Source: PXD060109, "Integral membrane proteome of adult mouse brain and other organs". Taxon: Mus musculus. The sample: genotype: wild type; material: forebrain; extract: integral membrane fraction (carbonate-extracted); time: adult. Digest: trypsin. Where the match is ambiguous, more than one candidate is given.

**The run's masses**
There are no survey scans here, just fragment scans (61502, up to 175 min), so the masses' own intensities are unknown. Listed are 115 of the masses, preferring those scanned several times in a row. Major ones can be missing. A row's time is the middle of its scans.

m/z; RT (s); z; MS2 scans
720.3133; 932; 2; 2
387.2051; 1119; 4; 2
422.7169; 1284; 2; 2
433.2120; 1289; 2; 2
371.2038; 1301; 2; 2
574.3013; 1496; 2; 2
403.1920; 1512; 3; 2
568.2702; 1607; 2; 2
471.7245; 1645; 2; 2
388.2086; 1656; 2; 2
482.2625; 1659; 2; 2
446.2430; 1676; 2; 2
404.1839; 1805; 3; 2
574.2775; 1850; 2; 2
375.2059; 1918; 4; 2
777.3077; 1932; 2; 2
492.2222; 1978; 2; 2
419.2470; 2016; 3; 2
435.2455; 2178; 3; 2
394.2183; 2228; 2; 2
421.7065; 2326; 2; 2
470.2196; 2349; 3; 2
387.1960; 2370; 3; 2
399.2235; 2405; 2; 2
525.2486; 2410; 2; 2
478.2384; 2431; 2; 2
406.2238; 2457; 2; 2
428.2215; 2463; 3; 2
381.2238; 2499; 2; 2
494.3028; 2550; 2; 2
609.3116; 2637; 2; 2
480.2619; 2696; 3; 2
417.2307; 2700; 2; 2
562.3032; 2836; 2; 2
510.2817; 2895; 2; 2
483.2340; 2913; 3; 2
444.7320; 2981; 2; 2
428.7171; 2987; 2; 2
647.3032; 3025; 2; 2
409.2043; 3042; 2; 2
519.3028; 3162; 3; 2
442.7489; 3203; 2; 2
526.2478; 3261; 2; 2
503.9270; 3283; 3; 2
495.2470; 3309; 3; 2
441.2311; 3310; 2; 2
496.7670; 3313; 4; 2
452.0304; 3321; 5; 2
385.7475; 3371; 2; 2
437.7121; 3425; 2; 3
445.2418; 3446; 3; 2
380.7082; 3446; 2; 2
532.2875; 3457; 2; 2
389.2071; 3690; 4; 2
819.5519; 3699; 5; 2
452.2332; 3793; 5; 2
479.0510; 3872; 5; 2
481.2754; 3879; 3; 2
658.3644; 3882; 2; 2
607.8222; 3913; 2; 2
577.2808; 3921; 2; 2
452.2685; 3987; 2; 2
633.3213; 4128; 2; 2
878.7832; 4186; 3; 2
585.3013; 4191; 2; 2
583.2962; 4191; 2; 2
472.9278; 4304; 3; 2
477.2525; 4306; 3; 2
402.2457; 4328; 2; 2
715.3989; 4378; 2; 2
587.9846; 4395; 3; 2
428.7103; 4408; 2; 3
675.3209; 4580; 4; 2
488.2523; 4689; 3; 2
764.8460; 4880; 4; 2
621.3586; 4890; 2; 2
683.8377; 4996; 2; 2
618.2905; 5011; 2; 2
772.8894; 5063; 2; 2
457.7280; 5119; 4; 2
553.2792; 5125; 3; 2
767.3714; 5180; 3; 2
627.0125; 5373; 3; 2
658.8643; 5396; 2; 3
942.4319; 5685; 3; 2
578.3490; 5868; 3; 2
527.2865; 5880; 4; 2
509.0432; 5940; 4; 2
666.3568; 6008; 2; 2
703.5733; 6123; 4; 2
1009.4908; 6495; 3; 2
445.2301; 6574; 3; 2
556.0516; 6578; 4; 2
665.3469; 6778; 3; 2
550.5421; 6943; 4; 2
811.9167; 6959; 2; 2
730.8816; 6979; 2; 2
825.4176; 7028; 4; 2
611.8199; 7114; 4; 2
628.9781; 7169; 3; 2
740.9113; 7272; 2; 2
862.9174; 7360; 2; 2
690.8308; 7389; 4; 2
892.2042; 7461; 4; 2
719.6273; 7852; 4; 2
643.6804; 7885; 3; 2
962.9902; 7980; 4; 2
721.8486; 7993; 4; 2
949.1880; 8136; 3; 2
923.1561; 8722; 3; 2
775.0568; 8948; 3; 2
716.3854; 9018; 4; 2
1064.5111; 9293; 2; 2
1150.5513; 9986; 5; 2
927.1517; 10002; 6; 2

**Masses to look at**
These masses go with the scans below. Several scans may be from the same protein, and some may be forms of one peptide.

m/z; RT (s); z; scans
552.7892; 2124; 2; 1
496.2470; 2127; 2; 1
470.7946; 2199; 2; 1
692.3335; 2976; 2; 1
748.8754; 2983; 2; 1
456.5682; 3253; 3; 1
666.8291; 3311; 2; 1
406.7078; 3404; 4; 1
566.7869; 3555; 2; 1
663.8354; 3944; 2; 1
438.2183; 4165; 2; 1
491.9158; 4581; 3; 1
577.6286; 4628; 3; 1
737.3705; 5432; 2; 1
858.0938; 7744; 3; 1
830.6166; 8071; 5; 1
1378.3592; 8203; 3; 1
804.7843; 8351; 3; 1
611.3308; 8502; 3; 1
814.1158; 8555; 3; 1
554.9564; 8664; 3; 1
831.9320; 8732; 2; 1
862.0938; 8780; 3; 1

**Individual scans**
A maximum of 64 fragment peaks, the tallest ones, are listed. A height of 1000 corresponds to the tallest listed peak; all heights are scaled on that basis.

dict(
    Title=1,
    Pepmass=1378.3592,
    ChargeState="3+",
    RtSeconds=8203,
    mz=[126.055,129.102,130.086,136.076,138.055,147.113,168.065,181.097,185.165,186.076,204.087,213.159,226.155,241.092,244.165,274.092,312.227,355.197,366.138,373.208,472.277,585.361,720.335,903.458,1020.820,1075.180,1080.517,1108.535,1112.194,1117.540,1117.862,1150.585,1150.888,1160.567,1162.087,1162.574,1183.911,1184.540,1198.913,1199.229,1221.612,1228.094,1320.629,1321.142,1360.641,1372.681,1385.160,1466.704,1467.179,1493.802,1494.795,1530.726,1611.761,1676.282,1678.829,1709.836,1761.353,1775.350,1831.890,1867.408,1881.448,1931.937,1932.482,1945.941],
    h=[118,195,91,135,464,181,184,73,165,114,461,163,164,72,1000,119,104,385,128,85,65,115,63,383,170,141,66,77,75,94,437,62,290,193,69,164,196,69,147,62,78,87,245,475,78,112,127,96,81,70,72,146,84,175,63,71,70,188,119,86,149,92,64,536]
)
Call: VLVLDDTNHERERLDQLFEMADQYQYQVVLVEPK
Conf.: high
From: 2',3'-cyclic-nucleotide 3'-phosphodiesterase (Cnp, P16330)
Assignments:
| m/z | ion |
|---|---|
| 147.113 | y1 +K |
| 244.165 | y2 +P |
| 373.208 | y3 +E |
| 472.277 | y4 +V |
| 585.361 | y5 +L |
| 1493.802 | y12 |
| 213.159 | b2 +VL |
| 312.227 | b3 +V |
| 903.458 | b15++ |
| 1162.087 | b19++ |
| 1320.629 | b22++ +MAD |
| 1611.761 | b26++ |
| 129.102 | y1-H2O |
| 130.086 | y1-NH3 |
| 226.155 | y2-H2O |
| 355.197 | y3-H2O |
| 185.165 | a2 |
| 1372.681 | p-NH3+++ |
| 136.076 | immonium Y |
| 1321.142 | b22++ isotope |
| 1494.795 | y12 isotope |

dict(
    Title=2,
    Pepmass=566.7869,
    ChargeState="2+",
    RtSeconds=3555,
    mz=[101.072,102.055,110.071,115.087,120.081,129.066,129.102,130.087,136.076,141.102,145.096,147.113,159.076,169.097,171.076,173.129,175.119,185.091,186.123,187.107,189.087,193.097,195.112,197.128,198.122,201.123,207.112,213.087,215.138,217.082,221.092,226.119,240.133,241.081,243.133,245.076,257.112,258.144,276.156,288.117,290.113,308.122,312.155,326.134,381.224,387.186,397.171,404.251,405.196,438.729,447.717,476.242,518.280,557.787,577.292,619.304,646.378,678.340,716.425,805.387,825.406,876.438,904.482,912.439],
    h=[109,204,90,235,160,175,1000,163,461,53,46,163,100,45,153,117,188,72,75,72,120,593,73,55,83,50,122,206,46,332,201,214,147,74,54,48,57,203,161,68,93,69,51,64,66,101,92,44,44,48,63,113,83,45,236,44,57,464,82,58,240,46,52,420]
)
Call: [Formyl]-LDC[Carbamidomethyl]AQLKEK
Conf.: low
From: 2',3'-cyclic-nucleotide 3'-phosphodiesterase (Cnp, P16330), if the peptide is right
Assignments:
| m/z | ion |
|---|---|
| 147.113 | y1 +K |
| 276.156 | y2 +E |
| 404.251 | y3 +K |
| 716.425 | y6 +AQL |
| 438.729 | y7++ +C[Carbamidomethyl] |
| 257.112 | b2 +[Formyl]-LD |
| 129.102 | y1-H2O |
| 130.087 | y1-NH3 |
| 258.144 | y2-H2O |
| 557.787 | p-H2O++ |
| 101.072 | immonium Q |
| 102.055 | immonium E |

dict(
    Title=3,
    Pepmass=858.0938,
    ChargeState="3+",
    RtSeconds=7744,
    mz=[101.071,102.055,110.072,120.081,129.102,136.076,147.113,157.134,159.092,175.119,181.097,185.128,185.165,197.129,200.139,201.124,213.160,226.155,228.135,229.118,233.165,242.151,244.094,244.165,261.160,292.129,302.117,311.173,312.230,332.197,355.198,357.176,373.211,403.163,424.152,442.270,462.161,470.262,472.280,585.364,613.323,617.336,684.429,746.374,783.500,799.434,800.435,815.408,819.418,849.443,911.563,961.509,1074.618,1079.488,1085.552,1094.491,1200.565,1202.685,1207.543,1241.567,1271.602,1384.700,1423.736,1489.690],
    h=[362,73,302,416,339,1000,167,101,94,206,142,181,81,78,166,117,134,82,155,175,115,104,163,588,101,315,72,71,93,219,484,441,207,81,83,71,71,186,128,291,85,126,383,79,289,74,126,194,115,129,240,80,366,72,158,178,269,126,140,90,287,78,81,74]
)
Relative to scan 1, this peptide measures about 1560.80 Da lighter. Shared peaks include that scan's y1, y2, y3, y4 and y5.
Call: LDQLFEM[Oxidation]ADQYQYQVVLVEPK
Conf.: very high
From: 2',3'-cyclic-nucleotide 3'-phosphodiesterase (Cnp, P16330)
Assignments:
| m/z | ion |
|---|---|
| 147.113 | y1 +K |
| 244.165 | y2 +P |
| 373.211 | y3 +E |
| 472.280 | y4 +V |
| 585.364 | y5 +L |
| 684.429 | y6 +V |
| 783.500 | y7 +V |
| 911.563 | y8 +Q |
| 1074.618 | y9 +Y |
| 1202.685 | y10 +Q |
| 229.118 | b2 +LD |
| 357.176 | b3 +Q |
| 470.262 | b4 +L |
| 617.336 | b5 +F |
| 746.374 | b6 +E |
| 1079.488 | b9 +M[Oxidation]AD |
| 1207.543 | b10 +Q |
| 129.102 | y1-H2O |
| 226.155 | y2-H2O |
| 355.198 | y3-H2O |
| 201.124 | a2 |
| 442.270 | a4 |
| 185.165 | int VL-CO |
| 200.139 | int QV-CO |
| 213.160 | int VL |
| 228.135 | int QV |
| 233.165 | int LF-CO |
| 242.151 | int QL |
| 244.094 | int DQ |
| 261.160 | int LF |
| 292.129 | int QY |
| 312.230 | int VVL |
| 424.152 | int FEM[Oxidation] |
| 101.071 | immonium Q |
| 102.055 | immonium E |
| 120.081 | immonium F |
| 136.076 | immonium Y |

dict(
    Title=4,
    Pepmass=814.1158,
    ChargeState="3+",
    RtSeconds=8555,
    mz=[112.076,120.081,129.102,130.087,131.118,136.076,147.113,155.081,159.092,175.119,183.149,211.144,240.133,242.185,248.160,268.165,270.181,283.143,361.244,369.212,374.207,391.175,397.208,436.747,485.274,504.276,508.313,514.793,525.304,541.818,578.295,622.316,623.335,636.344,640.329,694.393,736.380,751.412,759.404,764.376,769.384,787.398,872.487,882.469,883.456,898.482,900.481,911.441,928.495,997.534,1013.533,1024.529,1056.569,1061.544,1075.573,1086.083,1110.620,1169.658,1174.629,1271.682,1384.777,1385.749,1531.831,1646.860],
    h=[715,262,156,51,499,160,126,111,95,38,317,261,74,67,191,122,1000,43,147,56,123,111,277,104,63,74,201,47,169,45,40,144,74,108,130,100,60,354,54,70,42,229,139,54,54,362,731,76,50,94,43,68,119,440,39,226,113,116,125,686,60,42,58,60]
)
Call: LK[Formyl]PGLEKDFLPLYFGWFLTK
Conf.: moderate
Other contenders: [Formyl]-LKPGLEKDFLPLYFGWFLTK, very low
The site of the modification is ambiguous.
From: 2',3'-cyclic-nucleotide 3'-phosphodiesterase (Cnp, P16330)
Assignments, assuming the first:
| m/z | ion |
|---|---|
| 147.113 | y1 +K |
| 248.160 | y2 +T |
| 361.244 | y3 +L |
| 508.313 | y4 +F |
| 694.393 | y5 +W |
| 751.412 | y6 +G |
| 898.482 | y7 +F |
| 1061.544 | y8 +Y |
| 1174.629 | y9 +L |
| 1271.682 | y10 +P |
| 636.344 | y10++ |
| 1384.777 | y11 +L |
| 1531.831 | y12 +F |
| 1646.860 | y13 +D |
| 1086.083 | y18++ |
| 270.181 | b2 +LK[Formyl] |
| 1056.569 | b9 |
| 1169.658 | b10 +L |
| 129.102 | y1-H2O |
| 130.087 | y1-NH3 |
| 242.185 | a2 |
| 155.081 | int PG |
| 183.149 | int LP-CO |
| 211.144 | int LP |
| 268.165 | int PGL |
| 374.207 | int PLY |
| 391.175 | int FGW |
| 397.208 | int PGLE |
| 525.304 | int PGLEK |
| 578.295 | int PLYFG |
| 640.329 | int PGLEKD |
| 764.376 | int PLYFGW |
| 120.081 | immonium F |
| 136.076 | immonium Y |
| 159.092 | immonium W |

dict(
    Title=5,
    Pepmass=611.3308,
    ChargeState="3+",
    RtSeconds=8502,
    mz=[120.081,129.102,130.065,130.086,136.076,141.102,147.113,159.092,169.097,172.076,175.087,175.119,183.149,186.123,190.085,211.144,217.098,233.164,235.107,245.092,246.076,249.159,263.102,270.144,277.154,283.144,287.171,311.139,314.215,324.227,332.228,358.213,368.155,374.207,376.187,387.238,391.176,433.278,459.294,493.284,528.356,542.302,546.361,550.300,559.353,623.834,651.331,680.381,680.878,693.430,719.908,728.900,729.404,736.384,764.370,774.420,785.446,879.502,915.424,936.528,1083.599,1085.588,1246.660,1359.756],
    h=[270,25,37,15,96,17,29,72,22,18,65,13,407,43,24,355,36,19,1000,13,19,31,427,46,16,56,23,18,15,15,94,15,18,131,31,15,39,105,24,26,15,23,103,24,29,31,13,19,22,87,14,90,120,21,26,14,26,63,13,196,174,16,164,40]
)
Call: DFLPLYFGWFLTK[Carbamidomethyl]K
Conf.: high
From: 2',3'-cyclic-nucleotide 3'-phosphodiesterase (Cnp, P16330)
Assignments:
| m/z | ion |
|---|---|
| 147.113 | y1 +K |
| 332.228 | y2 +K[Carbamidomethyl] |
| 433.278 | y3 +T |
| 546.361 | y4 +L |
| 693.430 | y5 +F |
| 879.502 | y6 +W |
| 936.528 | y7 +G |
| 1083.599 | y8 +F |
| 542.302 | y8++ |
| 1246.660 | y9 +Y |
| 623.834 | y9++ |
| 1359.756 | y10 +L |
| 680.381 | y10++ |
| 728.900 | y11++ +P |
| 785.446 | y12++ +L |
| 263.102 | b2 +DF |
| 376.187 | b3 +L |
| 129.102 | y1-H2O |
| 130.086 | y1-NH3 |
| 245.092 | b2-H2O |
| 235.107 | a2 |
| 183.149 | int LP-CO |
| 211.144 | int LP |
| 249.159 | int LY-CO |
| 277.154 | int LY |
| 283.144 | int YF-CO |
| 287.171 | int TK[Carbamidomethyl] |
| 311.139 | int YF |
| 324.227 | int LPL |
| 358.213 | int FLP |
| 374.207 | int PLY |
| 391.176 | int FGW |
| 120.081 | immonium F |
| 136.076 | immonium Y |
| 159.092 | immonium W |
| 680.878 | y10++ isotope |
| 729.404 | y11++ isotope |

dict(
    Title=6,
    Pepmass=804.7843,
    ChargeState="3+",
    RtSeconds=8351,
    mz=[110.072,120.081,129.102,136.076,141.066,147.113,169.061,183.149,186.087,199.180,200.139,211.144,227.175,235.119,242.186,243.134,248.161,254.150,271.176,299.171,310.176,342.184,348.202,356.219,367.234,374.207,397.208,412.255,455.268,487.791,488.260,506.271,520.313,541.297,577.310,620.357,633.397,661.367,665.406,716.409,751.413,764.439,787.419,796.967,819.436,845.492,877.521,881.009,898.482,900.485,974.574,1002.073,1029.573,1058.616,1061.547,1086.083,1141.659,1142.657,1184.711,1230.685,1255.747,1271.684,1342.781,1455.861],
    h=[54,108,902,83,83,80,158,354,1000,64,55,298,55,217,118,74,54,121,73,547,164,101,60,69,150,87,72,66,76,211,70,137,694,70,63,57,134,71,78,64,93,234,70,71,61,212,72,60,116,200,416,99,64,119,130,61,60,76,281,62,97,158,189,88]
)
Call: LKPGLEKDFLPLYFGWFLTK
Conf.: high
From: 2',3'-cyclic-nucleotide 3'-phosphodiesterase (Cnp, P16330)
Assignments:
| m/z | ion |
|---|---|
| 147.113 | y1 +K |
| 248.161 | y2 +T |
| 751.413 | y6 |
| 898.482 | y7 +F |
| 1061.547 | y8 +Y |
| 1271.684 | y10 +PL |
| 1086.083 | y18++ |
| 242.186 | b2 +LK |
| 1141.659 | b10 |
| 129.102 | y1-H2O |
| 120.081 | immonium F |
| 136.076 | immonium Y |
| 1142.657 | b10 isotope |

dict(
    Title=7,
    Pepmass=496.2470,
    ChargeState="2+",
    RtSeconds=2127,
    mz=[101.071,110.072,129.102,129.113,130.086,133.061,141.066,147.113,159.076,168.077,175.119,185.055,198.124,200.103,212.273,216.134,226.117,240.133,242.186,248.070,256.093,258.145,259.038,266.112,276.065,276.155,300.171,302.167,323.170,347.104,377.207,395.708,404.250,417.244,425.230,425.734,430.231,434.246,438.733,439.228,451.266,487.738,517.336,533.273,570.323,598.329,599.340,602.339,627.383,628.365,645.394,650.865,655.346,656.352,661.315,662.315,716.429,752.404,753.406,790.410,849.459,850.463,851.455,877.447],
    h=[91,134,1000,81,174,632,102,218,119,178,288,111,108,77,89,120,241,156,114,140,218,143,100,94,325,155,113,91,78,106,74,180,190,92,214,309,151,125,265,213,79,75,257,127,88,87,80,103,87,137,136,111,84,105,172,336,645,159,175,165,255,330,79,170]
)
Call: DC[Carbamidomethyl]AQLKEK
Conf.: very high
From: 2',3'-cyclic-nucleotide 3'-phosphodiesterase (Cnp, P16330)
Assignments:
| m/z | ion |
|---|---|
| 147.113 | y1 +K |
| 276.155 | y2 +E |
| 404.250 | y3 +K |
| 517.336 | y4 +L |
| 645.394 | y5 +Q |
| 716.429 | y6 +A |
| 438.733 | y7++ +C[Carbamidomethyl] |
| 276.065 | b2 +DC[Carbamidomethyl] |
| 347.104 | b3 +A |
| 129.102 | y1-H2O |
| 130.086 | y1-NH3 |
| 258.145 | y2-H2O |
| 627.383 | y5-H2O |
| 628.365 | y5-NH3 |
| 248.070 | a2 |
| 487.738 | p-NH3++ |
| 101.071 | immonium Q |

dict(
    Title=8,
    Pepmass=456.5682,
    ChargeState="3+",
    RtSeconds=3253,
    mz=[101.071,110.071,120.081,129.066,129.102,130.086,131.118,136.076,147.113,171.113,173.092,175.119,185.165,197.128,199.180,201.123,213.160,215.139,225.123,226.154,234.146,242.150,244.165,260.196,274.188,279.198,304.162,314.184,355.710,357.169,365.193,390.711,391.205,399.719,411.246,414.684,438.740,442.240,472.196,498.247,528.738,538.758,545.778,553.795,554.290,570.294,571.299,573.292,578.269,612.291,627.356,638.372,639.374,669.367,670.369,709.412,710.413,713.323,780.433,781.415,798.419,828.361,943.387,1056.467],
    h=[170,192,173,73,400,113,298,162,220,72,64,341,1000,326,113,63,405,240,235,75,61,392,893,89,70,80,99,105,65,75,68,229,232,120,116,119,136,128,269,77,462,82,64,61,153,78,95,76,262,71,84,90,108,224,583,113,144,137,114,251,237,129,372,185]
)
Call: VLVLDDTNH[Carbamidomethyl]ER
Conf.: high
From: 2',3'-cyclic-nucleotide 3'-phosphodiesterase (Cnp, P16330)
Assignments:
| m/z | ion |
|---|---|
| 175.119 | y1 +R |
| 304.162 | y2 +E |
| 498.247 | y3 +H[Carbamidomethyl] |
| 612.291 | y4 +N |
| 713.323 | y5 +T |
| 357.169 | y5++ |
| 828.361 | y6 +D |
| 414.684 | y6++ |
| 943.387 | y7 +D |
| 472.196 | y7++ |
| 1056.467 | y8 +L |
| 528.738 | y8++ |
| 578.269 | y9++ +V |
| 213.160 | b2 +VL |
| 185.165 | a2 |
| 110.071 | immonium H |

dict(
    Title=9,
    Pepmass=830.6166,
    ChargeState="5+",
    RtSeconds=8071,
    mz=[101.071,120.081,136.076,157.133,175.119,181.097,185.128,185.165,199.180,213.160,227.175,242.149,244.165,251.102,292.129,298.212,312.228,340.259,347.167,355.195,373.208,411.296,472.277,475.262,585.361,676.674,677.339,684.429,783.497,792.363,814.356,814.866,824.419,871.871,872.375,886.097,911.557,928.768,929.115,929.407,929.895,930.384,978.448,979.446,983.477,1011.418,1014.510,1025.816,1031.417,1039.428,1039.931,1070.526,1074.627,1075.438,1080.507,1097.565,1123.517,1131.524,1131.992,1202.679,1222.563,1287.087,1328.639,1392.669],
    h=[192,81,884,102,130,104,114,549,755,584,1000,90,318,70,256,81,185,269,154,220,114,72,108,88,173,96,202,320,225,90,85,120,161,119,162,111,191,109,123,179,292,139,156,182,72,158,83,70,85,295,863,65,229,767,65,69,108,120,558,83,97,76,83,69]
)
Relative to scan 1, this peptide measures about 15.99 Da heavier. Shared peaks include that scan's b2, b3, y2, y3, y4 and y5. Moved by the same mass, divided by the ion's charge: scan 1's b22++ to 1328.639.
Call: VLVLDDTNHERERLDQLFEM[Oxidation]ADQYQYQVVLVEPK
Conf.: high
From: 2',3'-cyclic-nucleotide 3'-phosphodiesterase (Cnp, P16330)
Assignments:
| m/z | ion |
|---|---|
| 244.165 | y2 +PK |
| 373.208 | y3 +E |
| 472.277 | y4 +V |
| 585.361 | y5 +L |
| 684.429 | y6 +V |
| 783.497 | y7 +V |
| 911.557 | y8 +Q |
| 1074.627 | y9 +Y |
| 1202.679 | y10 +Q |
| 213.160 | b2 +VL |
| 312.228 | b3 +V |
| 1097.565 | b18++ |
| 1328.639 | b22++ |
| 886.097 | b22+++ |
| 1392.669 | b23++ +Q |
| 1025.816 | b25+++ +YQ |
| 355.195 | y3-H2O |
| 185.165 | a2 |
| 411.296 | int VVLV |
| 101.071 | immonium Q |
| 120.081 | immonium F |
| 136.076 | immonium Y |

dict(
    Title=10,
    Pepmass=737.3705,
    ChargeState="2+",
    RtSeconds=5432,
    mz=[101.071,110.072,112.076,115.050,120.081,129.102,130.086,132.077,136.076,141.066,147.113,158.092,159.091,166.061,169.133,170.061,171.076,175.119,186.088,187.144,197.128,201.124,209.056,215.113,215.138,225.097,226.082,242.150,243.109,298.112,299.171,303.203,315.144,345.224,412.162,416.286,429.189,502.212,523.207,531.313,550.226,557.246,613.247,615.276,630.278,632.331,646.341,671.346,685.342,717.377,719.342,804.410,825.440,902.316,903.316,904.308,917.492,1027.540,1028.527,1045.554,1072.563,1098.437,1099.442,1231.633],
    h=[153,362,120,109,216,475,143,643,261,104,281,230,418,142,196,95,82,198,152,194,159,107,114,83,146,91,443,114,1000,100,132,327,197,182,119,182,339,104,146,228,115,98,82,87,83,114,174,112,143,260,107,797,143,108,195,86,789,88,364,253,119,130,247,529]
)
Call: NQWQLSADDLK[Formyl]K
Conf.: high
From: 2',3'-cyclic-nucleotide 3'-phosphodiesterase (Cnp, P16330)
Assignments:
| m/z | ion |
|---|---|
| 147.113 | y1 +K |
| 303.203 | y2 +K[Formyl] |
| 416.286 | y3 +L |
| 531.313 | y4 +D |
| 646.341 | y5 +D |
| 717.377 | y6 +A |
| 804.410 | y7 +S |
| 917.492 | y8 +L |
| 1045.554 | y9 +Q |
| 1231.633 | y10 +W |
| 243.109 | b2 +NQ |
| 429.189 | b3 +W |
| 557.246 | b4 +Q |
| 129.102 | y1-H2O |
| 130.086 | y1-NH3 |
| 1027.540 | y9-H2O |
| 1028.527 | y9-NH3 |
| 671.346 | y11-H2O++ |
| 225.097 | b2-H2O |
| 226.082 | b2-NH3 |
| 412.162 | b3-NH3 |
| 215.113 | a2 |
| 201.124 | int LS |
| 242.150 | int QL |
| 315.144 | int QW |
| 101.071 | immonium Q |
| 159.091 | immonium W |

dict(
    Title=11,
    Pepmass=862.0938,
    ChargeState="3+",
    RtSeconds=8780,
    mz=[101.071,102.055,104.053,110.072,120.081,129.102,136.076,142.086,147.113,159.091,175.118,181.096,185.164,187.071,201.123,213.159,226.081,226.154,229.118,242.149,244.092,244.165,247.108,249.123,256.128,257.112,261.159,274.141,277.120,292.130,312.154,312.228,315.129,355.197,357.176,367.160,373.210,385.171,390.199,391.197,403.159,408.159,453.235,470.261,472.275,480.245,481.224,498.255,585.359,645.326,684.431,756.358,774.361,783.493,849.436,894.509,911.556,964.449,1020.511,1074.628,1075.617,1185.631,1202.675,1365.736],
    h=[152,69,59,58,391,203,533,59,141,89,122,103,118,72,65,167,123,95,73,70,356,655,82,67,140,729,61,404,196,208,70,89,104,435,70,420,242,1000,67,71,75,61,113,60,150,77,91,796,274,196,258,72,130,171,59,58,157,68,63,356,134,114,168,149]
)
Compared with scan 3, this peptide measures about 12.00 Da heavier. The peaks in common include that scan's y3, y4, y5, y6, y7, y8, y9 and y10.
Call: [Formyl]-LDQLFEMADQYQYQVVLVEPK
Conf.: high
From: 2',3'-cyclic-nucleotide 3'-phosphodiesterase (Cnp, P16330)
Assignments:
| m/z | ion |
|---|---|
| 147.113 | y1 +K |
| 244.165 | y2 +P |
| 373.210 | y3 +E |
| 472.275 | y4 +V |
| 585.359 | y5 +L |
| 684.431 | y6 +V |
| 783.493 | y7 +V |
| 911.556 | y8 +Q |
| 1074.628 | y9 +Y |
| 1202.675 | y10 +Q |
| 1365.736 | y11 +Y |
| 142.086 | b1 +[Formyl]-L |
| 257.112 | b2 +D |
| 385.171 | b3 +Q |
| 498.255 | b4 +L |
| 645.326 | b5 +F |
| 774.361 | b6 +E |
| 129.102 | y1-H2O |
| 226.154 | y2-H2O |
| 355.197 | y3-H2O |
| 367.160 | b3-H2O |
| 480.245 | b4-H2O |
| 481.224 | b4-NH3 |
| 756.358 | b6-H2O |
| 229.118 | a2 |
| 357.176 | a3 |
| 470.261 | a4 |
| 185.164 | int VL-CO |
| 187.071 | int AD |
| 213.159 | int VL |
| 242.149 | int QL |
| 244.092 | int DQ |
| 249.123 | int FE-CO |
| 261.159 | int LF |
| 277.120 | int FE |
| 292.130 | int QY |
| 312.228 | int VVL |
| 315.129 | int ADQ |
| 390.199 | int LFE |
| 391.197 | int YQV |
| 408.159 | int FEM |
| 101.071 | immonium Q |
| 102.055 | immonium E |
| 104.053 | immonium M |
| 120.081 | immonium F |
| 136.076 | immonium Y |

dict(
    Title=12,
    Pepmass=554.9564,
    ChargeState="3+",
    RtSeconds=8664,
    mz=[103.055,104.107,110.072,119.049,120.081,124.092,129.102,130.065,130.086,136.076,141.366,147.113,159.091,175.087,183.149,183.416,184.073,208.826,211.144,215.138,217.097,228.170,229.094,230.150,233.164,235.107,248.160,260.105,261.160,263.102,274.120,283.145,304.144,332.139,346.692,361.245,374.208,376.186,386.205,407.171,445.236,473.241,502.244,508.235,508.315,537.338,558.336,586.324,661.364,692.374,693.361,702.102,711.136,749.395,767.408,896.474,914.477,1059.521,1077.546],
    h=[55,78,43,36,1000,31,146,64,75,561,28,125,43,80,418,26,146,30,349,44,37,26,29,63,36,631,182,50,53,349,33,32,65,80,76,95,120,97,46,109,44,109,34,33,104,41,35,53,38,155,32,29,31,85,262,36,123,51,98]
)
Compared with scan 5, this peptide measures about 169.12 Da lighter. The peaks in common include scan 5's b2, b3 and y1. Shifted by that mass: that scan's y7 to 767.408 (y6 here), y8 to 914.477 (y7 here), y9 to 1077.546 (y8 here).
Call: DFLPLYFGW[Oxidation]FLTK
Conf.: moderate
From: 2',3'-cyclic-nucleotide 3'-phosphodiesterase (Cnp, P16330), if the peptide is right
Assignments:
| m/z | ion |
|---|---|
| 147.113 | y1 +K |
| 248.160 | y2 +T |
| 361.245 | y3 +L |
| 508.315 | y4 +F |
| 767.408 | y6 +GW[Oxidation] |
| 914.477 | y7 +F |
| 1077.546 | y8 +Y |
| 263.102 | b2 +DF |
| 376.186 | b3 +L |
| 473.241 | b4 +P |
| 586.324 | b5 +L |
| 129.102 | y1-H2O |
| 130.086 | y1-NH3 |
| 230.150 | y2-H2O |
| 692.374 | y5-H2O |
| 693.361 | y5-NH3 |
| 346.692 | y5-H2O++ |
| 896.474 | y7-H2O |
| 1059.521 | y8-H2O |
| 235.107 | a2 |
| 183.149 | int LP-CO |
| 211.144 | int LP |
| 215.138 | int LT |
| 233.164 | int FL-CO |
| 260.105 | int GW[Oxidation] |
| 261.160 | int FL |
| 374.208 | int PLY |
| 407.171 | int FGW[Oxidation] |
| 120.081 | immonium F |
| 136.076 | immonium Y |
| 159.091 | immonium W |

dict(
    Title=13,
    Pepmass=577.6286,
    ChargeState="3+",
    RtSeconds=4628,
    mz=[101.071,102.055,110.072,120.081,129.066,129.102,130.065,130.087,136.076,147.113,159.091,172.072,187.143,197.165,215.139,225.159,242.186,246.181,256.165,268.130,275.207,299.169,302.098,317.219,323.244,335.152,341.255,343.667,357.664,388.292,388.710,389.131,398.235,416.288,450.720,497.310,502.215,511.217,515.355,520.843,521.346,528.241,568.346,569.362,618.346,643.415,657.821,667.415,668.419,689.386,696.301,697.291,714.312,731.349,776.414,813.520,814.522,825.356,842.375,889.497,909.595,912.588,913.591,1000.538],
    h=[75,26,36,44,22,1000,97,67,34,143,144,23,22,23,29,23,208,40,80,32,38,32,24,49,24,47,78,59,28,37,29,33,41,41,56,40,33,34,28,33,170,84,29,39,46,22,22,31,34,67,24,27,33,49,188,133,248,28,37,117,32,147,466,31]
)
Call: [Formyl]-EKNQWQLSADDLKK
Conf.: high
From: 2',3'-cyclic-nucleotide 3'-phosphodiesterase (Cnp, P16330)
Assignments:
| m/z | ion |
|---|---|
| 147.113 | y1 +K |
| 275.207 | y2 +K |
| 388.292 | y3 +L |
| 618.346 | y5 +DD |
| 689.386 | y6 +A |
| 776.414 | y7 +S |
| 388.710 | y7++ |
| 889.497 | y8 +L |
| 528.241 | b4 |
| 714.312 | b5 +W |
| 357.664 | b5++ |
| 842.375 | b6 +Q |
| 129.102 | y1-H2O |
| 130.087 | y1-NH3 |
| 1000.538 | y9-NH3 |
| 268.130 | b2-H2O |
| 511.217 | b4-NH3 |
| 696.301 | b5-H2O |
| 697.291 | b5-NH3 |
| 825.356 | b6-NH3 |
| 302.098 | int ADD |
| 389.131 | int SADD |
| 101.071 | immonium Q |
| 102.055 | immonium E |
| 159.091 | immonium W |

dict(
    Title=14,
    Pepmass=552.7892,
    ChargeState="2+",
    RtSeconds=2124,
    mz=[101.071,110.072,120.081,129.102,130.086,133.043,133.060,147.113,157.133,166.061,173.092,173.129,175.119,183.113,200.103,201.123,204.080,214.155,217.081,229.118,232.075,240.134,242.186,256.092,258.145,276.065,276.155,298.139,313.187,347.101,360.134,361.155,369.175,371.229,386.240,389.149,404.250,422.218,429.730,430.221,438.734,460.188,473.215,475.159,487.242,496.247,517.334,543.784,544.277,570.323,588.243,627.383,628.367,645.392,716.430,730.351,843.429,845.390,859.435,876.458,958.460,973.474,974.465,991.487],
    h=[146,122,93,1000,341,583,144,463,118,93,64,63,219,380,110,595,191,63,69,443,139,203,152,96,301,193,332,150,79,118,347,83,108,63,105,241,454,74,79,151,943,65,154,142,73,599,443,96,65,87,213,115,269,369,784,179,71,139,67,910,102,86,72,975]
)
Against scan 7, this peptide measures about 113.08 Da heavier. The peaks in common include that scan's y1, y2, y3, y4, y5, y6 and y7++. Moved by the same mass: scan 7's b2 to 389.149 (b3 here), b3 to 460.188 (b4 here).
Call: LDC[Carbamidomethyl]AQLKEK
Conf.: very high
From: 2',3'-cyclic-nucleotide 3'-phosphodiesterase (Cnp, P16330)
Assignments:
| m/z | ion |
|---|---|
| 147.113 | y1 +K |
| 276.155 | y2 +E |
| 404.250 | y3 +K |
| 517.334 | y4 +L |
| 645.392 | y5 +Q |
| 716.430 | y6 +A |
| 876.458 | y7 +C[Carbamidomethyl] |
| 438.734 | y7++ |
| 991.487 | y8 +D |
| 496.247 | y8++ |
| 229.118 | b2 +LD |
| 389.149 | b3 +C[Carbamidomethyl] |
| 460.188 | b4 +A |
| 588.243 | b5 +Q |
| 958.460 | b8 +LKE |
| 129.102 | y1-H2O |
| 130.086 | y1-NH3 |
| 258.145 | y2-H2O |
| 386.240 | y3-H2O |
| 627.383 | y5-H2O |
| 628.367 | y5-NH3 |
| 859.435 | y7-NH3 |
| 429.730 | y7-H2O++ |
| 430.221 | y7-NH3++ |
| 973.474 | y8-H2O |
| 974.465 | y8-NH3 |
| 487.242 | y8-H2O++ |
| 201.123 | a2 |
| 361.155 | a3 |
| 543.784 | p-H2O++ |
| 544.277 | p-NH3++ |
| 200.103 | int AQ |
| 204.080 | int C[Carbamidomethyl]A-CO |
| 232.075 | int C[Carbamidomethyl]A |
| 242.186 | int LK |
| 276.065 | int DC[Carbamidomethyl] |
| 313.187 | int AQL |
| 347.101 | int DC[Carbamidomethyl]A |
| 360.134 | int C[Carbamidomethyl]AQ |
| 371.229 | int LKE |
| 473.215 | int C[Carbamidomethyl]AQL |
| 475.159 | int DC[Carbamidomethyl]AQ |
| 101.071 | immonium Q |
| 133.043 | immonium C(cam) |

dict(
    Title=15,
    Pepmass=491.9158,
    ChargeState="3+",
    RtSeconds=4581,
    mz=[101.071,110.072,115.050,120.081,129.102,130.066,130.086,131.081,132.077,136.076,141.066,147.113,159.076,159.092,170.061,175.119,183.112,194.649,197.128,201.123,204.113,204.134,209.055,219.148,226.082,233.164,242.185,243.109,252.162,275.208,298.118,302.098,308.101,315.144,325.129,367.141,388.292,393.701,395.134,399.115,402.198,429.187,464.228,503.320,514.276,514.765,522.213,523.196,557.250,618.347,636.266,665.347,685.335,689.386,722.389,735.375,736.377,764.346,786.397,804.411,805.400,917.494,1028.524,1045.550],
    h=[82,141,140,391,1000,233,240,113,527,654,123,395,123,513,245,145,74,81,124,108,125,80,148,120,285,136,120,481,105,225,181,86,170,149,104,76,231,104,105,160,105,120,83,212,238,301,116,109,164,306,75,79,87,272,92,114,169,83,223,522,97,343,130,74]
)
Same neutral mass as scan 10, at another charge, but 14 min earlier. A modification may sit on another residue here, which would move the fragments between the two sites. Shared peaks include that scan's b2, b3, b4, y1, y7, y8 and y9.
Call: NQWQLS[Formyl]ADDLKK
Conf.: high
From: 2',3'-cyclic-nucleotide 3'-phosphodiesterase (Cnp, P16330)
Assignments:
| m/z | ion |
|---|---|
| 147.113 | y1 +K |
| 275.208 | y2 +K |
| 388.292 | y3 +L |
| 194.649 | y3++ |
| 503.320 | y4 +D |
| 252.162 | y4++ |
| 618.347 | y5 +D |
| 689.386 | y6 +A |
| 804.411 | y7 +S[Formyl] |
| 917.494 | y8 +L |
| 1045.550 | y9 +Q |
| 243.109 | b2 +NQ |
| 429.187 | b3 +W |
| 557.250 | b4 +Q |
| 129.102 | y1-H2O |
| 130.086 | y1-NH3 |
| 786.397 | y7-H2O |
| 393.701 | y7-H2O++ |
| 1028.524 | y9-NH3 |
| 514.276 | y9-H2O++ |
| 514.765 | y9-NH3++ |
| 226.082 | b2-NH3 |
| 242.185 | int LK |
| 302.098 | int S[Formyl]AD |
| 315.144 | int QW |
| 101.071 | immonium Q |
| 159.092 | immonium W |

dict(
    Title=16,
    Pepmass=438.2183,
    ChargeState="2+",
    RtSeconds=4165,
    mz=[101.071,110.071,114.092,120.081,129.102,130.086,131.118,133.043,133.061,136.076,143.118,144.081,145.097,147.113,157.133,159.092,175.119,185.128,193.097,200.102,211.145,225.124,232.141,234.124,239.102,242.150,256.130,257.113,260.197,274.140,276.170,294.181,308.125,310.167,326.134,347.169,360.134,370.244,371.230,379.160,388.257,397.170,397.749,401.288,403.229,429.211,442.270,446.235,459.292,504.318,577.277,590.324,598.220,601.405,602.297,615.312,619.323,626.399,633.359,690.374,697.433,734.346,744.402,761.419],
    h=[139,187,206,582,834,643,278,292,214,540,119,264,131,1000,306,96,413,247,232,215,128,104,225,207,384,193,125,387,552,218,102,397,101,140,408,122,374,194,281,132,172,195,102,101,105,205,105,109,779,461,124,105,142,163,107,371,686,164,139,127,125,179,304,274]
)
Call: [Formyl]-LDC[Carbamidomethyl]AQLK
Conf.: high
From: 2',3'-cyclic-nucleotide 3'-phosphodiesterase (Cnp, P16330)
Assignments:
| m/z | ion |
|---|---|
| 147.113 | y1 +K |
| 260.197 | y2 +L |
| 388.257 | y3 +Q |
| 459.292 | y4 +A |
| 619.323 | y5 +C[Carbamidomethyl] |
| 310.167 | y5++ |
| 734.346 | y6 +D |
| 257.113 | b2 +[Formyl]-LD |
| 129.102 | y1-H2O |
| 130.086 | y1-NH3 |
| 370.244 | y3-H2O |
| 371.230 | y3-NH3 |
| 442.270 | y4-NH3 |
| 602.297 | y5-NH3 |
| 239.102 | b2-H2O |
| 114.092 | a1 |
| 429.211 | p-H2O++ |
| 360.134 | int C[Carbamidomethyl]AQ |
| 101.071 | immonium Q |
| 133.043 | immonium C(cam) |

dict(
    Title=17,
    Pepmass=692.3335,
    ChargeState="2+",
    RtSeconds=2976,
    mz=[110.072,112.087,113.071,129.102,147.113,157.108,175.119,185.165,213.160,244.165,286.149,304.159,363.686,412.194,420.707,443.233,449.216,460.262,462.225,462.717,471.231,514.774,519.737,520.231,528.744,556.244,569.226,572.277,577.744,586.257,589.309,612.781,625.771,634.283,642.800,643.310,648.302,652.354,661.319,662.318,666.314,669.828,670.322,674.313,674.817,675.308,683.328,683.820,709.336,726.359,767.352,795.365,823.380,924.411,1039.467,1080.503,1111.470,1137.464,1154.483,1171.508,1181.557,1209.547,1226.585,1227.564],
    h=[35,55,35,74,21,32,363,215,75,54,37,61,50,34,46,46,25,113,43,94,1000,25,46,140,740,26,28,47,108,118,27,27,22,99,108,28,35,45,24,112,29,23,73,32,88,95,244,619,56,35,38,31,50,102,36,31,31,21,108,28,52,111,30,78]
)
Call: VLDDTNHERER
Conf.: very high
From: 2',3'-cyclic-nucleotide 3'-phosphodiesterase (Cnp, P16330)
Assignments:
| m/z | ion |
|---|---|
| 175.119 | y1 +R |
| 304.159 | y2 +E |
| 460.262 | y3 +R |
| 589.309 | y4 +E |
| 726.359 | y5 +H |
| 363.686 | y5++ |
| 420.707 | y6++ +N |
| 471.231 | y7++ +T |
| 528.744 | y8++ +D |
| 1171.508 | y9 +D |
| 586.257 | y9++ |
| 642.800 | y10++ +L |
| 213.160 | b2 +VL |
| 795.365 | b7 |
| 924.411 | b8 +E |
| 1080.503 | b9 +R |
| 1209.547 | b10 +E |
| 157.108 | y1-H2O |
| 286.149 | y2-H2O |
| 443.233 | y3-NH3 |
| 572.277 | y4-NH3 |
| 709.336 | y5-NH3 |
| 823.380 | y6-NH3 |
| 412.194 | y6-NH3++ |
| 462.225 | y7-H2O++ |
| 462.717 | y7-NH3++ |
| 519.737 | y8-H2O++ |
| 520.231 | y8-NH3++ |
| 1154.483 | y9-NH3 |
| 577.744 | y9-NH3++ |
| 634.283 | y10-NH3++ |
| 185.165 | a2 |
| 1181.557 | a10 |
| 683.328 | p-H2O++ |
| 683.820 | p-NH3++ |
| 110.072 | immonium H |
| 112.087 | immonium R-NH3 |

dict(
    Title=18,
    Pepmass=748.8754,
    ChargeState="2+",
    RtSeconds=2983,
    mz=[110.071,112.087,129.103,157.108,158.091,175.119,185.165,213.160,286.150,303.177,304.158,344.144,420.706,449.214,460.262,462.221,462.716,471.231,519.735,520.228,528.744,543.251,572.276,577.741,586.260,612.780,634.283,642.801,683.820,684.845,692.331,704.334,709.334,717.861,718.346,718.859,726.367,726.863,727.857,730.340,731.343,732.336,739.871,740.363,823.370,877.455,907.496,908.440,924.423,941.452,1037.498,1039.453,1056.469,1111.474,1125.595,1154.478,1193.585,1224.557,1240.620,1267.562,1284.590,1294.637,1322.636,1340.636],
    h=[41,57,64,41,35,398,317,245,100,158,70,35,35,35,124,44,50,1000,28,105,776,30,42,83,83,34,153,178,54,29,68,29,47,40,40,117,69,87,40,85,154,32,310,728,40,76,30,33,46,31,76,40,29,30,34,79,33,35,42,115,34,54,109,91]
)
Compared with scan 17, this peptide measures about 113.08 Da heavier. Shared peaks include that scan's y2, y3, y5, y6++, y7++, y8++, y9++ and y10++. Moved by the same mass: scan 17's b7 to 908.440 (b8 here), b8 to 1037.498 (b9 here), b9 to 1193.585 (b10 here), b10 to 1322.636 (b11 here), y9 to 1284.590 (y10 here).
Call: LVLDDTNHERER
Conf.: very high
From: 2',3'-cyclic-nucleotide 3'-phosphodiesterase (Cnp, P16330)
Assignments:
| m/z | ion |
|---|---|
| 175.119 | y1 +R |
| 304.158 | y2 +E |
| 460.262 | y3 +R |
| 726.367 | y5 +HE |
| 420.706 | y6++ +N |
| 941.452 | y7 +T |
| 471.231 | y7++ |
| 1056.469 | y8 +D |
| 528.744 | y8++ |
| 586.260 | y9++ +D |
| 1284.590 | y10 +L |
| 642.801 | y10++ |
| 692.331 | y11++ +V |
| 213.160 | b2 +LV |
| 908.440 | b8 |
| 1037.498 | b9 +E |
| 1193.585 | b10 +R |
| 1322.636 | b11 +E |
| 157.108 | y1-H2O |
| 158.091 | y1-NH3 |
| 286.150 | y2-H2O |
| 572.276 | y4-NH3 |
| 709.334 | y5-NH3 |
| 823.370 | y6-NH3 |
| 924.423 | y7-NH3 |
| 462.221 | y7-H2O++ |
| 462.716 | y7-NH3++ |
| 1039.453 | y8-NH3 |
| 519.735 | y8-H2O++ |
| 520.228 | y8-NH3++ |
| 1154.478 | y9-NH3 |
| 577.741 | y9-NH3++ |
| 1267.562 | y10-NH3 |
| 634.283 | y10-NH3++ |
| 683.820 | y11-NH3++ |
| 185.165 | a2 |
| 1294.637 | a11 |
| 739.871 | p-H2O++ |
| 740.363 | p-NH3++ |
| 344.144 | int LDD |
| 110.071 | immonium H |
| 112.087 | immonium R-NH3 |

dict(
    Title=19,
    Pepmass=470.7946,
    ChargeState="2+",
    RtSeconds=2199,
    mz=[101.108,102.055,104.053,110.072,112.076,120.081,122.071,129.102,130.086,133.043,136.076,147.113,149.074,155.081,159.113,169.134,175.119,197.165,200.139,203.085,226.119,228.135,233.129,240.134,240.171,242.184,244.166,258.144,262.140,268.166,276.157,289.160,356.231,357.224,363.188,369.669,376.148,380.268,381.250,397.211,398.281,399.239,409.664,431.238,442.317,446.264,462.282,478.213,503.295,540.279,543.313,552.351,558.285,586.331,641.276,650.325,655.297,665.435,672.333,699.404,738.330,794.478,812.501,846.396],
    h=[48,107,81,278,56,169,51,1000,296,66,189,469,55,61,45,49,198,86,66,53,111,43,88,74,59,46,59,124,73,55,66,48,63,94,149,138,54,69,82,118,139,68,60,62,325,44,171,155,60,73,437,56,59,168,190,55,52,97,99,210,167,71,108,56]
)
Call: KLK[Formyl]PGLEK
Conf.: high
From: 2',3'-cyclic-nucleotide 3'-phosphodiesterase (Cnp, P16330)
Assignments:
| m/z | ion |
|---|---|
| 147.113 | y1 +K |
| 276.157 | y2 +E |
| 446.264 | y4 +GL |
| 543.313 | y5 +P |
| 699.404 | y6 +K[Formyl] |
| 242.184 | b2 +KL |
| 398.281 | b3 +K[Formyl] |
| 552.351 | b5 +PG |
| 665.435 | b6 +L |
| 794.478 | b7 +E |
| 129.102 | y1-H2O |
| 130.086 | y1-NH3 |
| 258.144 | y2-H2O |
| 380.268 | b3-H2O |
| 381.250 | b3-NH3 |
| 268.166 | b5-NH3++ |
| 101.108 | a1 |
| 462.282 | p-NH3++ |
| 397.211 | int PGLE |
| 102.055 | immonium E |

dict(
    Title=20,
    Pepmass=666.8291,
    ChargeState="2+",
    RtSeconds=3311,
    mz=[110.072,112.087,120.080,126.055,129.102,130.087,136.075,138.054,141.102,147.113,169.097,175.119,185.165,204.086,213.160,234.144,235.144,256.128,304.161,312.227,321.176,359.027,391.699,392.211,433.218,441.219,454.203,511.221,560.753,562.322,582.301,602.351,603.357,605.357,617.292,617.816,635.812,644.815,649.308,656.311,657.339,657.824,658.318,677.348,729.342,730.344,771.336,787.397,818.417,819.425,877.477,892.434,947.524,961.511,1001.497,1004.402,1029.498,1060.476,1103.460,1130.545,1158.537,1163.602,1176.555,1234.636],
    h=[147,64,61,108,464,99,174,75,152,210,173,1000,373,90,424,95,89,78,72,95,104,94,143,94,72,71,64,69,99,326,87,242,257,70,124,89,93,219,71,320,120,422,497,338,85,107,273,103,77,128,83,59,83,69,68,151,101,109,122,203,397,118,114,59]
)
Against scan 8, this peptide measures about 35.04 Da lighter. Shared peaks include scan 8's b2, y1 and y2. Moved by the same mass, divided by the ion's charge: scan 8's y8++ to 511.221, y9++ to 560.753.
Call: VLVLDDTNHER with a sodium ion in place of a proton (+21.982 Da) (unlocalised)
Conf.: high
From: 2',3'-cyclic-nucleotide 3'-phosphodiesterase (Cnp, P16330)
Assignments:
| m/z | ion |
|---|---|
| 175.119 | y1 +R |
| 304.161 | y2 +E |
| 441.219 | y3 +H |
| 656.311 | y5 +TN |
| 771.336 | y6 +D |
| 511.221 | y8++ +LD[Cation:Na] |
| 560.753 | y9++ +V |
| 617.292 | y10++ +L |
| 213.160 | b2 +VL |
| 312.227 | b3 +V |
| 562.322 | b5 +LD[Cation:Na] |
| 677.348 | b6 +D |
| 892.434 | b8 +TN |
| 1029.498 | b9 +H |
| 1158.537 | b10 +E |
| 1004.402 | y8-NH3 |
| 185.165 | a2 |
| 1001.497 | a9 |
| 1130.545 | a10 |
| 657.824 | p-H2O++ |
| 658.318 | p-NH3++ |
| 110.072 | immonium H |
| 112.087 | immonium R-NH3 |

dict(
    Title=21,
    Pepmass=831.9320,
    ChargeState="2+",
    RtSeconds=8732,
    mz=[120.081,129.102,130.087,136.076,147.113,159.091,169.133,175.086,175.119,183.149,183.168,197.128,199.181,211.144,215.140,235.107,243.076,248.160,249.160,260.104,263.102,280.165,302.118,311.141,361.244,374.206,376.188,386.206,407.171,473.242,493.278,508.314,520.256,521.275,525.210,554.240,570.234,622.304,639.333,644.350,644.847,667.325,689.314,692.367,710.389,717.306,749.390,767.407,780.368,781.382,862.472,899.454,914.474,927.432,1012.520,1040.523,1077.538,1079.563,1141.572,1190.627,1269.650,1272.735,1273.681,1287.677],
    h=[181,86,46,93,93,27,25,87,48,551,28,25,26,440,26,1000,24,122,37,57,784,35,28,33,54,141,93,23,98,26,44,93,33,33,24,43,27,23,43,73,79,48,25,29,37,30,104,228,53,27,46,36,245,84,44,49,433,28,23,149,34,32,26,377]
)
Against scan 5, this peptide measures about 169.12 Da lighter. The peaks in common include scan 5's b2, b3 and y1. Shifted by that mass: that scan's y6 to 710.389 (y5 here), y7 to 767.407 (y6 here), y8 to 914.474 (y7 here), y9 to 1077.538 (y8 here), y10 to 1190.627 (y9 here).
Call: DFLPLYFGW[Oxidation]FLTK
Conf.: high
From: 2',3'-cyclic-nucleotide 3'-phosphodiesterase (Cnp, P16330)
Assignments:
| m/z | ion |
|---|---|
| 147.113 | y1 +K |
| 248.160 | y2 +T |
| 361.244 | y3 +L |
| 508.314 | y4 +F |
| 710.389 | y5 +W[Oxidation] |
| 767.407 | y6 +G |
| 914.474 | y7 +F |
| 1077.538 | y8 +Y |
| 1190.627 | y9 +L |
| 1287.677 | y10 +P |
| 644.350 | y10++ |
| 263.102 | b2 +DF |
| 376.188 | b3 +L |
| 473.242 | b4 +P |
| 749.390 | b6 +LY |
| 129.102 | y1-H2O |
| 130.087 | y1-NH3 |
| 692.367 | y5-H2O |
| 1269.650 | y10-H2O |
| 235.107 | a2 |
| 183.149 | int LP-CO |
| 197.128 | int LT-H2O |
| 211.144 | int LP |
| 215.140 | int LT |
| 260.104 | int GW[Oxidation] |
| 311.141 | int YF |
| 374.206 | int PLY |
| 407.171 | int FGW[Oxidation] |
| 520.256 | int GW[Oxidation]FL |
| 521.275 | int PLYF |
| 554.240 | int FGW[Oxidation]F |
| 570.234 | int YFGW[Oxidation] |
| 780.368 | int PLYFGW[Oxidation] |
| 120.081 | immonium F |
| 136.076 | immonium Y |
| 159.091 | immonium W |
| 644.847 | y10++ isotope |

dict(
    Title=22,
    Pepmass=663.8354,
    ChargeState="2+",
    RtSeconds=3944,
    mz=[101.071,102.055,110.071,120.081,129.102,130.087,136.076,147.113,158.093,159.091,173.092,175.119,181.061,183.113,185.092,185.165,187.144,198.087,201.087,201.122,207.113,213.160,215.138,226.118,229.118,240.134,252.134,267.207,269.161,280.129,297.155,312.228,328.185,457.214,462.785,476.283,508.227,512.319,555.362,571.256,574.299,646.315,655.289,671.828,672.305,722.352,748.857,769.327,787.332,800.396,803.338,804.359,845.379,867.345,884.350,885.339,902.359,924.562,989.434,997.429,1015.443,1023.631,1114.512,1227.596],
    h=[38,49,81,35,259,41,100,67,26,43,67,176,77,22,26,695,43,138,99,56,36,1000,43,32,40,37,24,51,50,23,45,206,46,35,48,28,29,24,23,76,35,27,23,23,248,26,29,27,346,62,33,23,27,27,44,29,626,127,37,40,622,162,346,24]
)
Against scan 8, this peptide measures about 41.03 Da lighter. Shared peaks include that scan's b2 and y1. Shifted by that mass: that scan's y3 to 457.214, y4 to 571.256, y5 to 672.305, y6 to 787.332, y7 to 902.359.
Call: VLVLDDTNH[Oxidation]ER
Conf.: moderate
From: 2',3'-cyclic-nucleotide 3'-phosphodiesterase (Cnp, P16330), if the peptide is right
Assignments:
| m/z | ion |
|---|---|
| 175.119 | y1 +R |
| 457.214 | y3 +H[Oxidation]E |
| 571.256 | y4 +N |
| 672.305 | y5 +T |
| 787.332 | y6 +D |
| 902.359 | y7 +D |
| 1015.443 | y8 +L |
| 508.227 | y8++ |
| 1114.512 | y9 +V |
| 1227.596 | y10 +L |
| 213.160 | b2 +VL |
| 312.228 | b3 +V |
| 158.093 | y1-NH3 |
| 769.327 | y6-H2O |
| 884.350 | y7-H2O |
| 885.339 | y7-NH3 |
| 997.429 | y8-H2O |
| 185.165 | a2 |
| 201.122 | int LD-CO |
| 229.118 | int LD |
| 328.185 | int VLD |
| 102.055 | immonium E |
| 110.071 | immonium H |

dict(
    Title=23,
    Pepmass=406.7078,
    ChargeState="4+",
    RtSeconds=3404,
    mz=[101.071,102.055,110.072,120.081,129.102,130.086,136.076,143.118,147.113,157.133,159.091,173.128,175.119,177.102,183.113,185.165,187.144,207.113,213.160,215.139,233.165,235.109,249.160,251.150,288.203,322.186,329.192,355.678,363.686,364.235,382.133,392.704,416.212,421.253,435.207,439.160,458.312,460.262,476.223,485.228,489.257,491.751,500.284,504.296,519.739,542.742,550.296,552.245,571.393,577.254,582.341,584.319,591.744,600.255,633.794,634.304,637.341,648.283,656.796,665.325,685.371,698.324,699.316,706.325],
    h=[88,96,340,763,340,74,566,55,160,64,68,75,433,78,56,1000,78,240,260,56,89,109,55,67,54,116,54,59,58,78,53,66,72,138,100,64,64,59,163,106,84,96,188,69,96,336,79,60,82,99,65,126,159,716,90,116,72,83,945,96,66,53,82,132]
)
Compared with scan 18, the neutral mass is about 127.07 Da heavier. Recurring here: that scan's y1 and y3. Shifted by that mass, divided by the ion's charge: scan 18's y10++ to 706.325 (y11++ here).
Call: VLVLDDT[Formyl]NHERER
Conf.: high
From: 2',3'-cyclic-nucleotide 3'-phosphodiesterase (Cnp, P16330)
Assignments:
| m/z | ion |
|---|---|
| 175.119 | y1 +R |
| 460.262 | y3 +RE |
| 363.686 | y5++ +HE |
| 485.228 | y7++ +T[Formyl]N |
| 542.742 | y8++ +D |
| 600.255 | y9++ +D |
| 656.796 | y10++ +L |
| 706.325 | y11++ +V |
| 213.160 | b2 +VL |
| 476.223 | y7-H2O++ |
| 591.744 | y9-NH3++ |
| 648.283 | y10-NH3++ |
| 185.165 | a2 |
| 102.055 | immonium E |
| 110.072 | immonium H |

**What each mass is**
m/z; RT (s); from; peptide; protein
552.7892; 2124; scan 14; LDC[Carbamidomethyl]AQLKEK; Cnp
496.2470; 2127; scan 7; DC[Carbamidomethyl]AQLKEK; Cnp
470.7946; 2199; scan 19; KLK[Formyl]PGLEK; Cnp
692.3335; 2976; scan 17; VLDDTNHERER; Cnp
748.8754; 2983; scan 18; LVLDDTNHERER; Cnp
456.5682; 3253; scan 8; VLVLDDTNH[Carbamidomethyl]ER; Cnp
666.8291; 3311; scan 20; VLVLDDTNHER plus a sodium ion in place of a proton (+21.982 Da), site not determined; Cnp
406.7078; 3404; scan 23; VLVLDDT[Formyl]NHERER; Cnp
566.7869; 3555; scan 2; [Formyl]-LDC[Carbamidomethyl]AQLKEK (only a guess); Cnp, if the peptide is right
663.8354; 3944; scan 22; VLVLDDTNH[Oxidation]ER (uncertain); Cnp, if the peptide is right
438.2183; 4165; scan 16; [Formyl]-LDC[Carbamidomethyl]AQLK; Cnp
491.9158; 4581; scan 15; NQWQLS[Formyl]ADDLKK; Cnp
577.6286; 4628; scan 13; [Formyl]-EKNQWQLSADDLKK; Cnp
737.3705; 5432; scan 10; NQWQLSADDLK[Formyl]K; Cnp
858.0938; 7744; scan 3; LDQLFEM[Oxidation]ADQYQYQVVLVEPK; Cnp
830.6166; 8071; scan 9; VLVLDDTNHERERLDQLFEM[Oxidation]ADQYQYQVVLVEPK; Cnp
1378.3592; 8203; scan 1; VLVLDDTNHERERLDQLFEMADQYQYQVVLVEPK; Cnp
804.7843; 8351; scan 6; LKPGLEKDFLPLYFGWFLTK; Cnp
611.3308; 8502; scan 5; DFLPLYFGWFLTK[Carbamidomethyl]K; Cnp
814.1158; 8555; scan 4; LK[Formyl]PGLEKDFLPLYFGWFLTK (site uncertain); Cnp
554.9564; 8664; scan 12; DFLPLYFGW[Oxidation]FLTK (uncertain); Cnp, if the peptide is right
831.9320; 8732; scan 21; DFLPLYFGW[Oxidation]FLTK; Cnp
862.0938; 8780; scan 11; [Formyl]-LDQLFEMADQYQYQVVLVEPK; Cnp

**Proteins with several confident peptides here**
- Scans 1, 3, 4, 5, 6, 7, 8, 9, 10, 11, 13, 14, 15, 16, 17, 18, 19, 20, 21 and 23: 15 peptides of 2',3'-cyclic-nucleotide 3'-phosphodiesterase (Cnp, P16330). These scans cover residues 117-150 and 155-196 of its 420 residues. Scans 2, 12 and 22 may belong here too.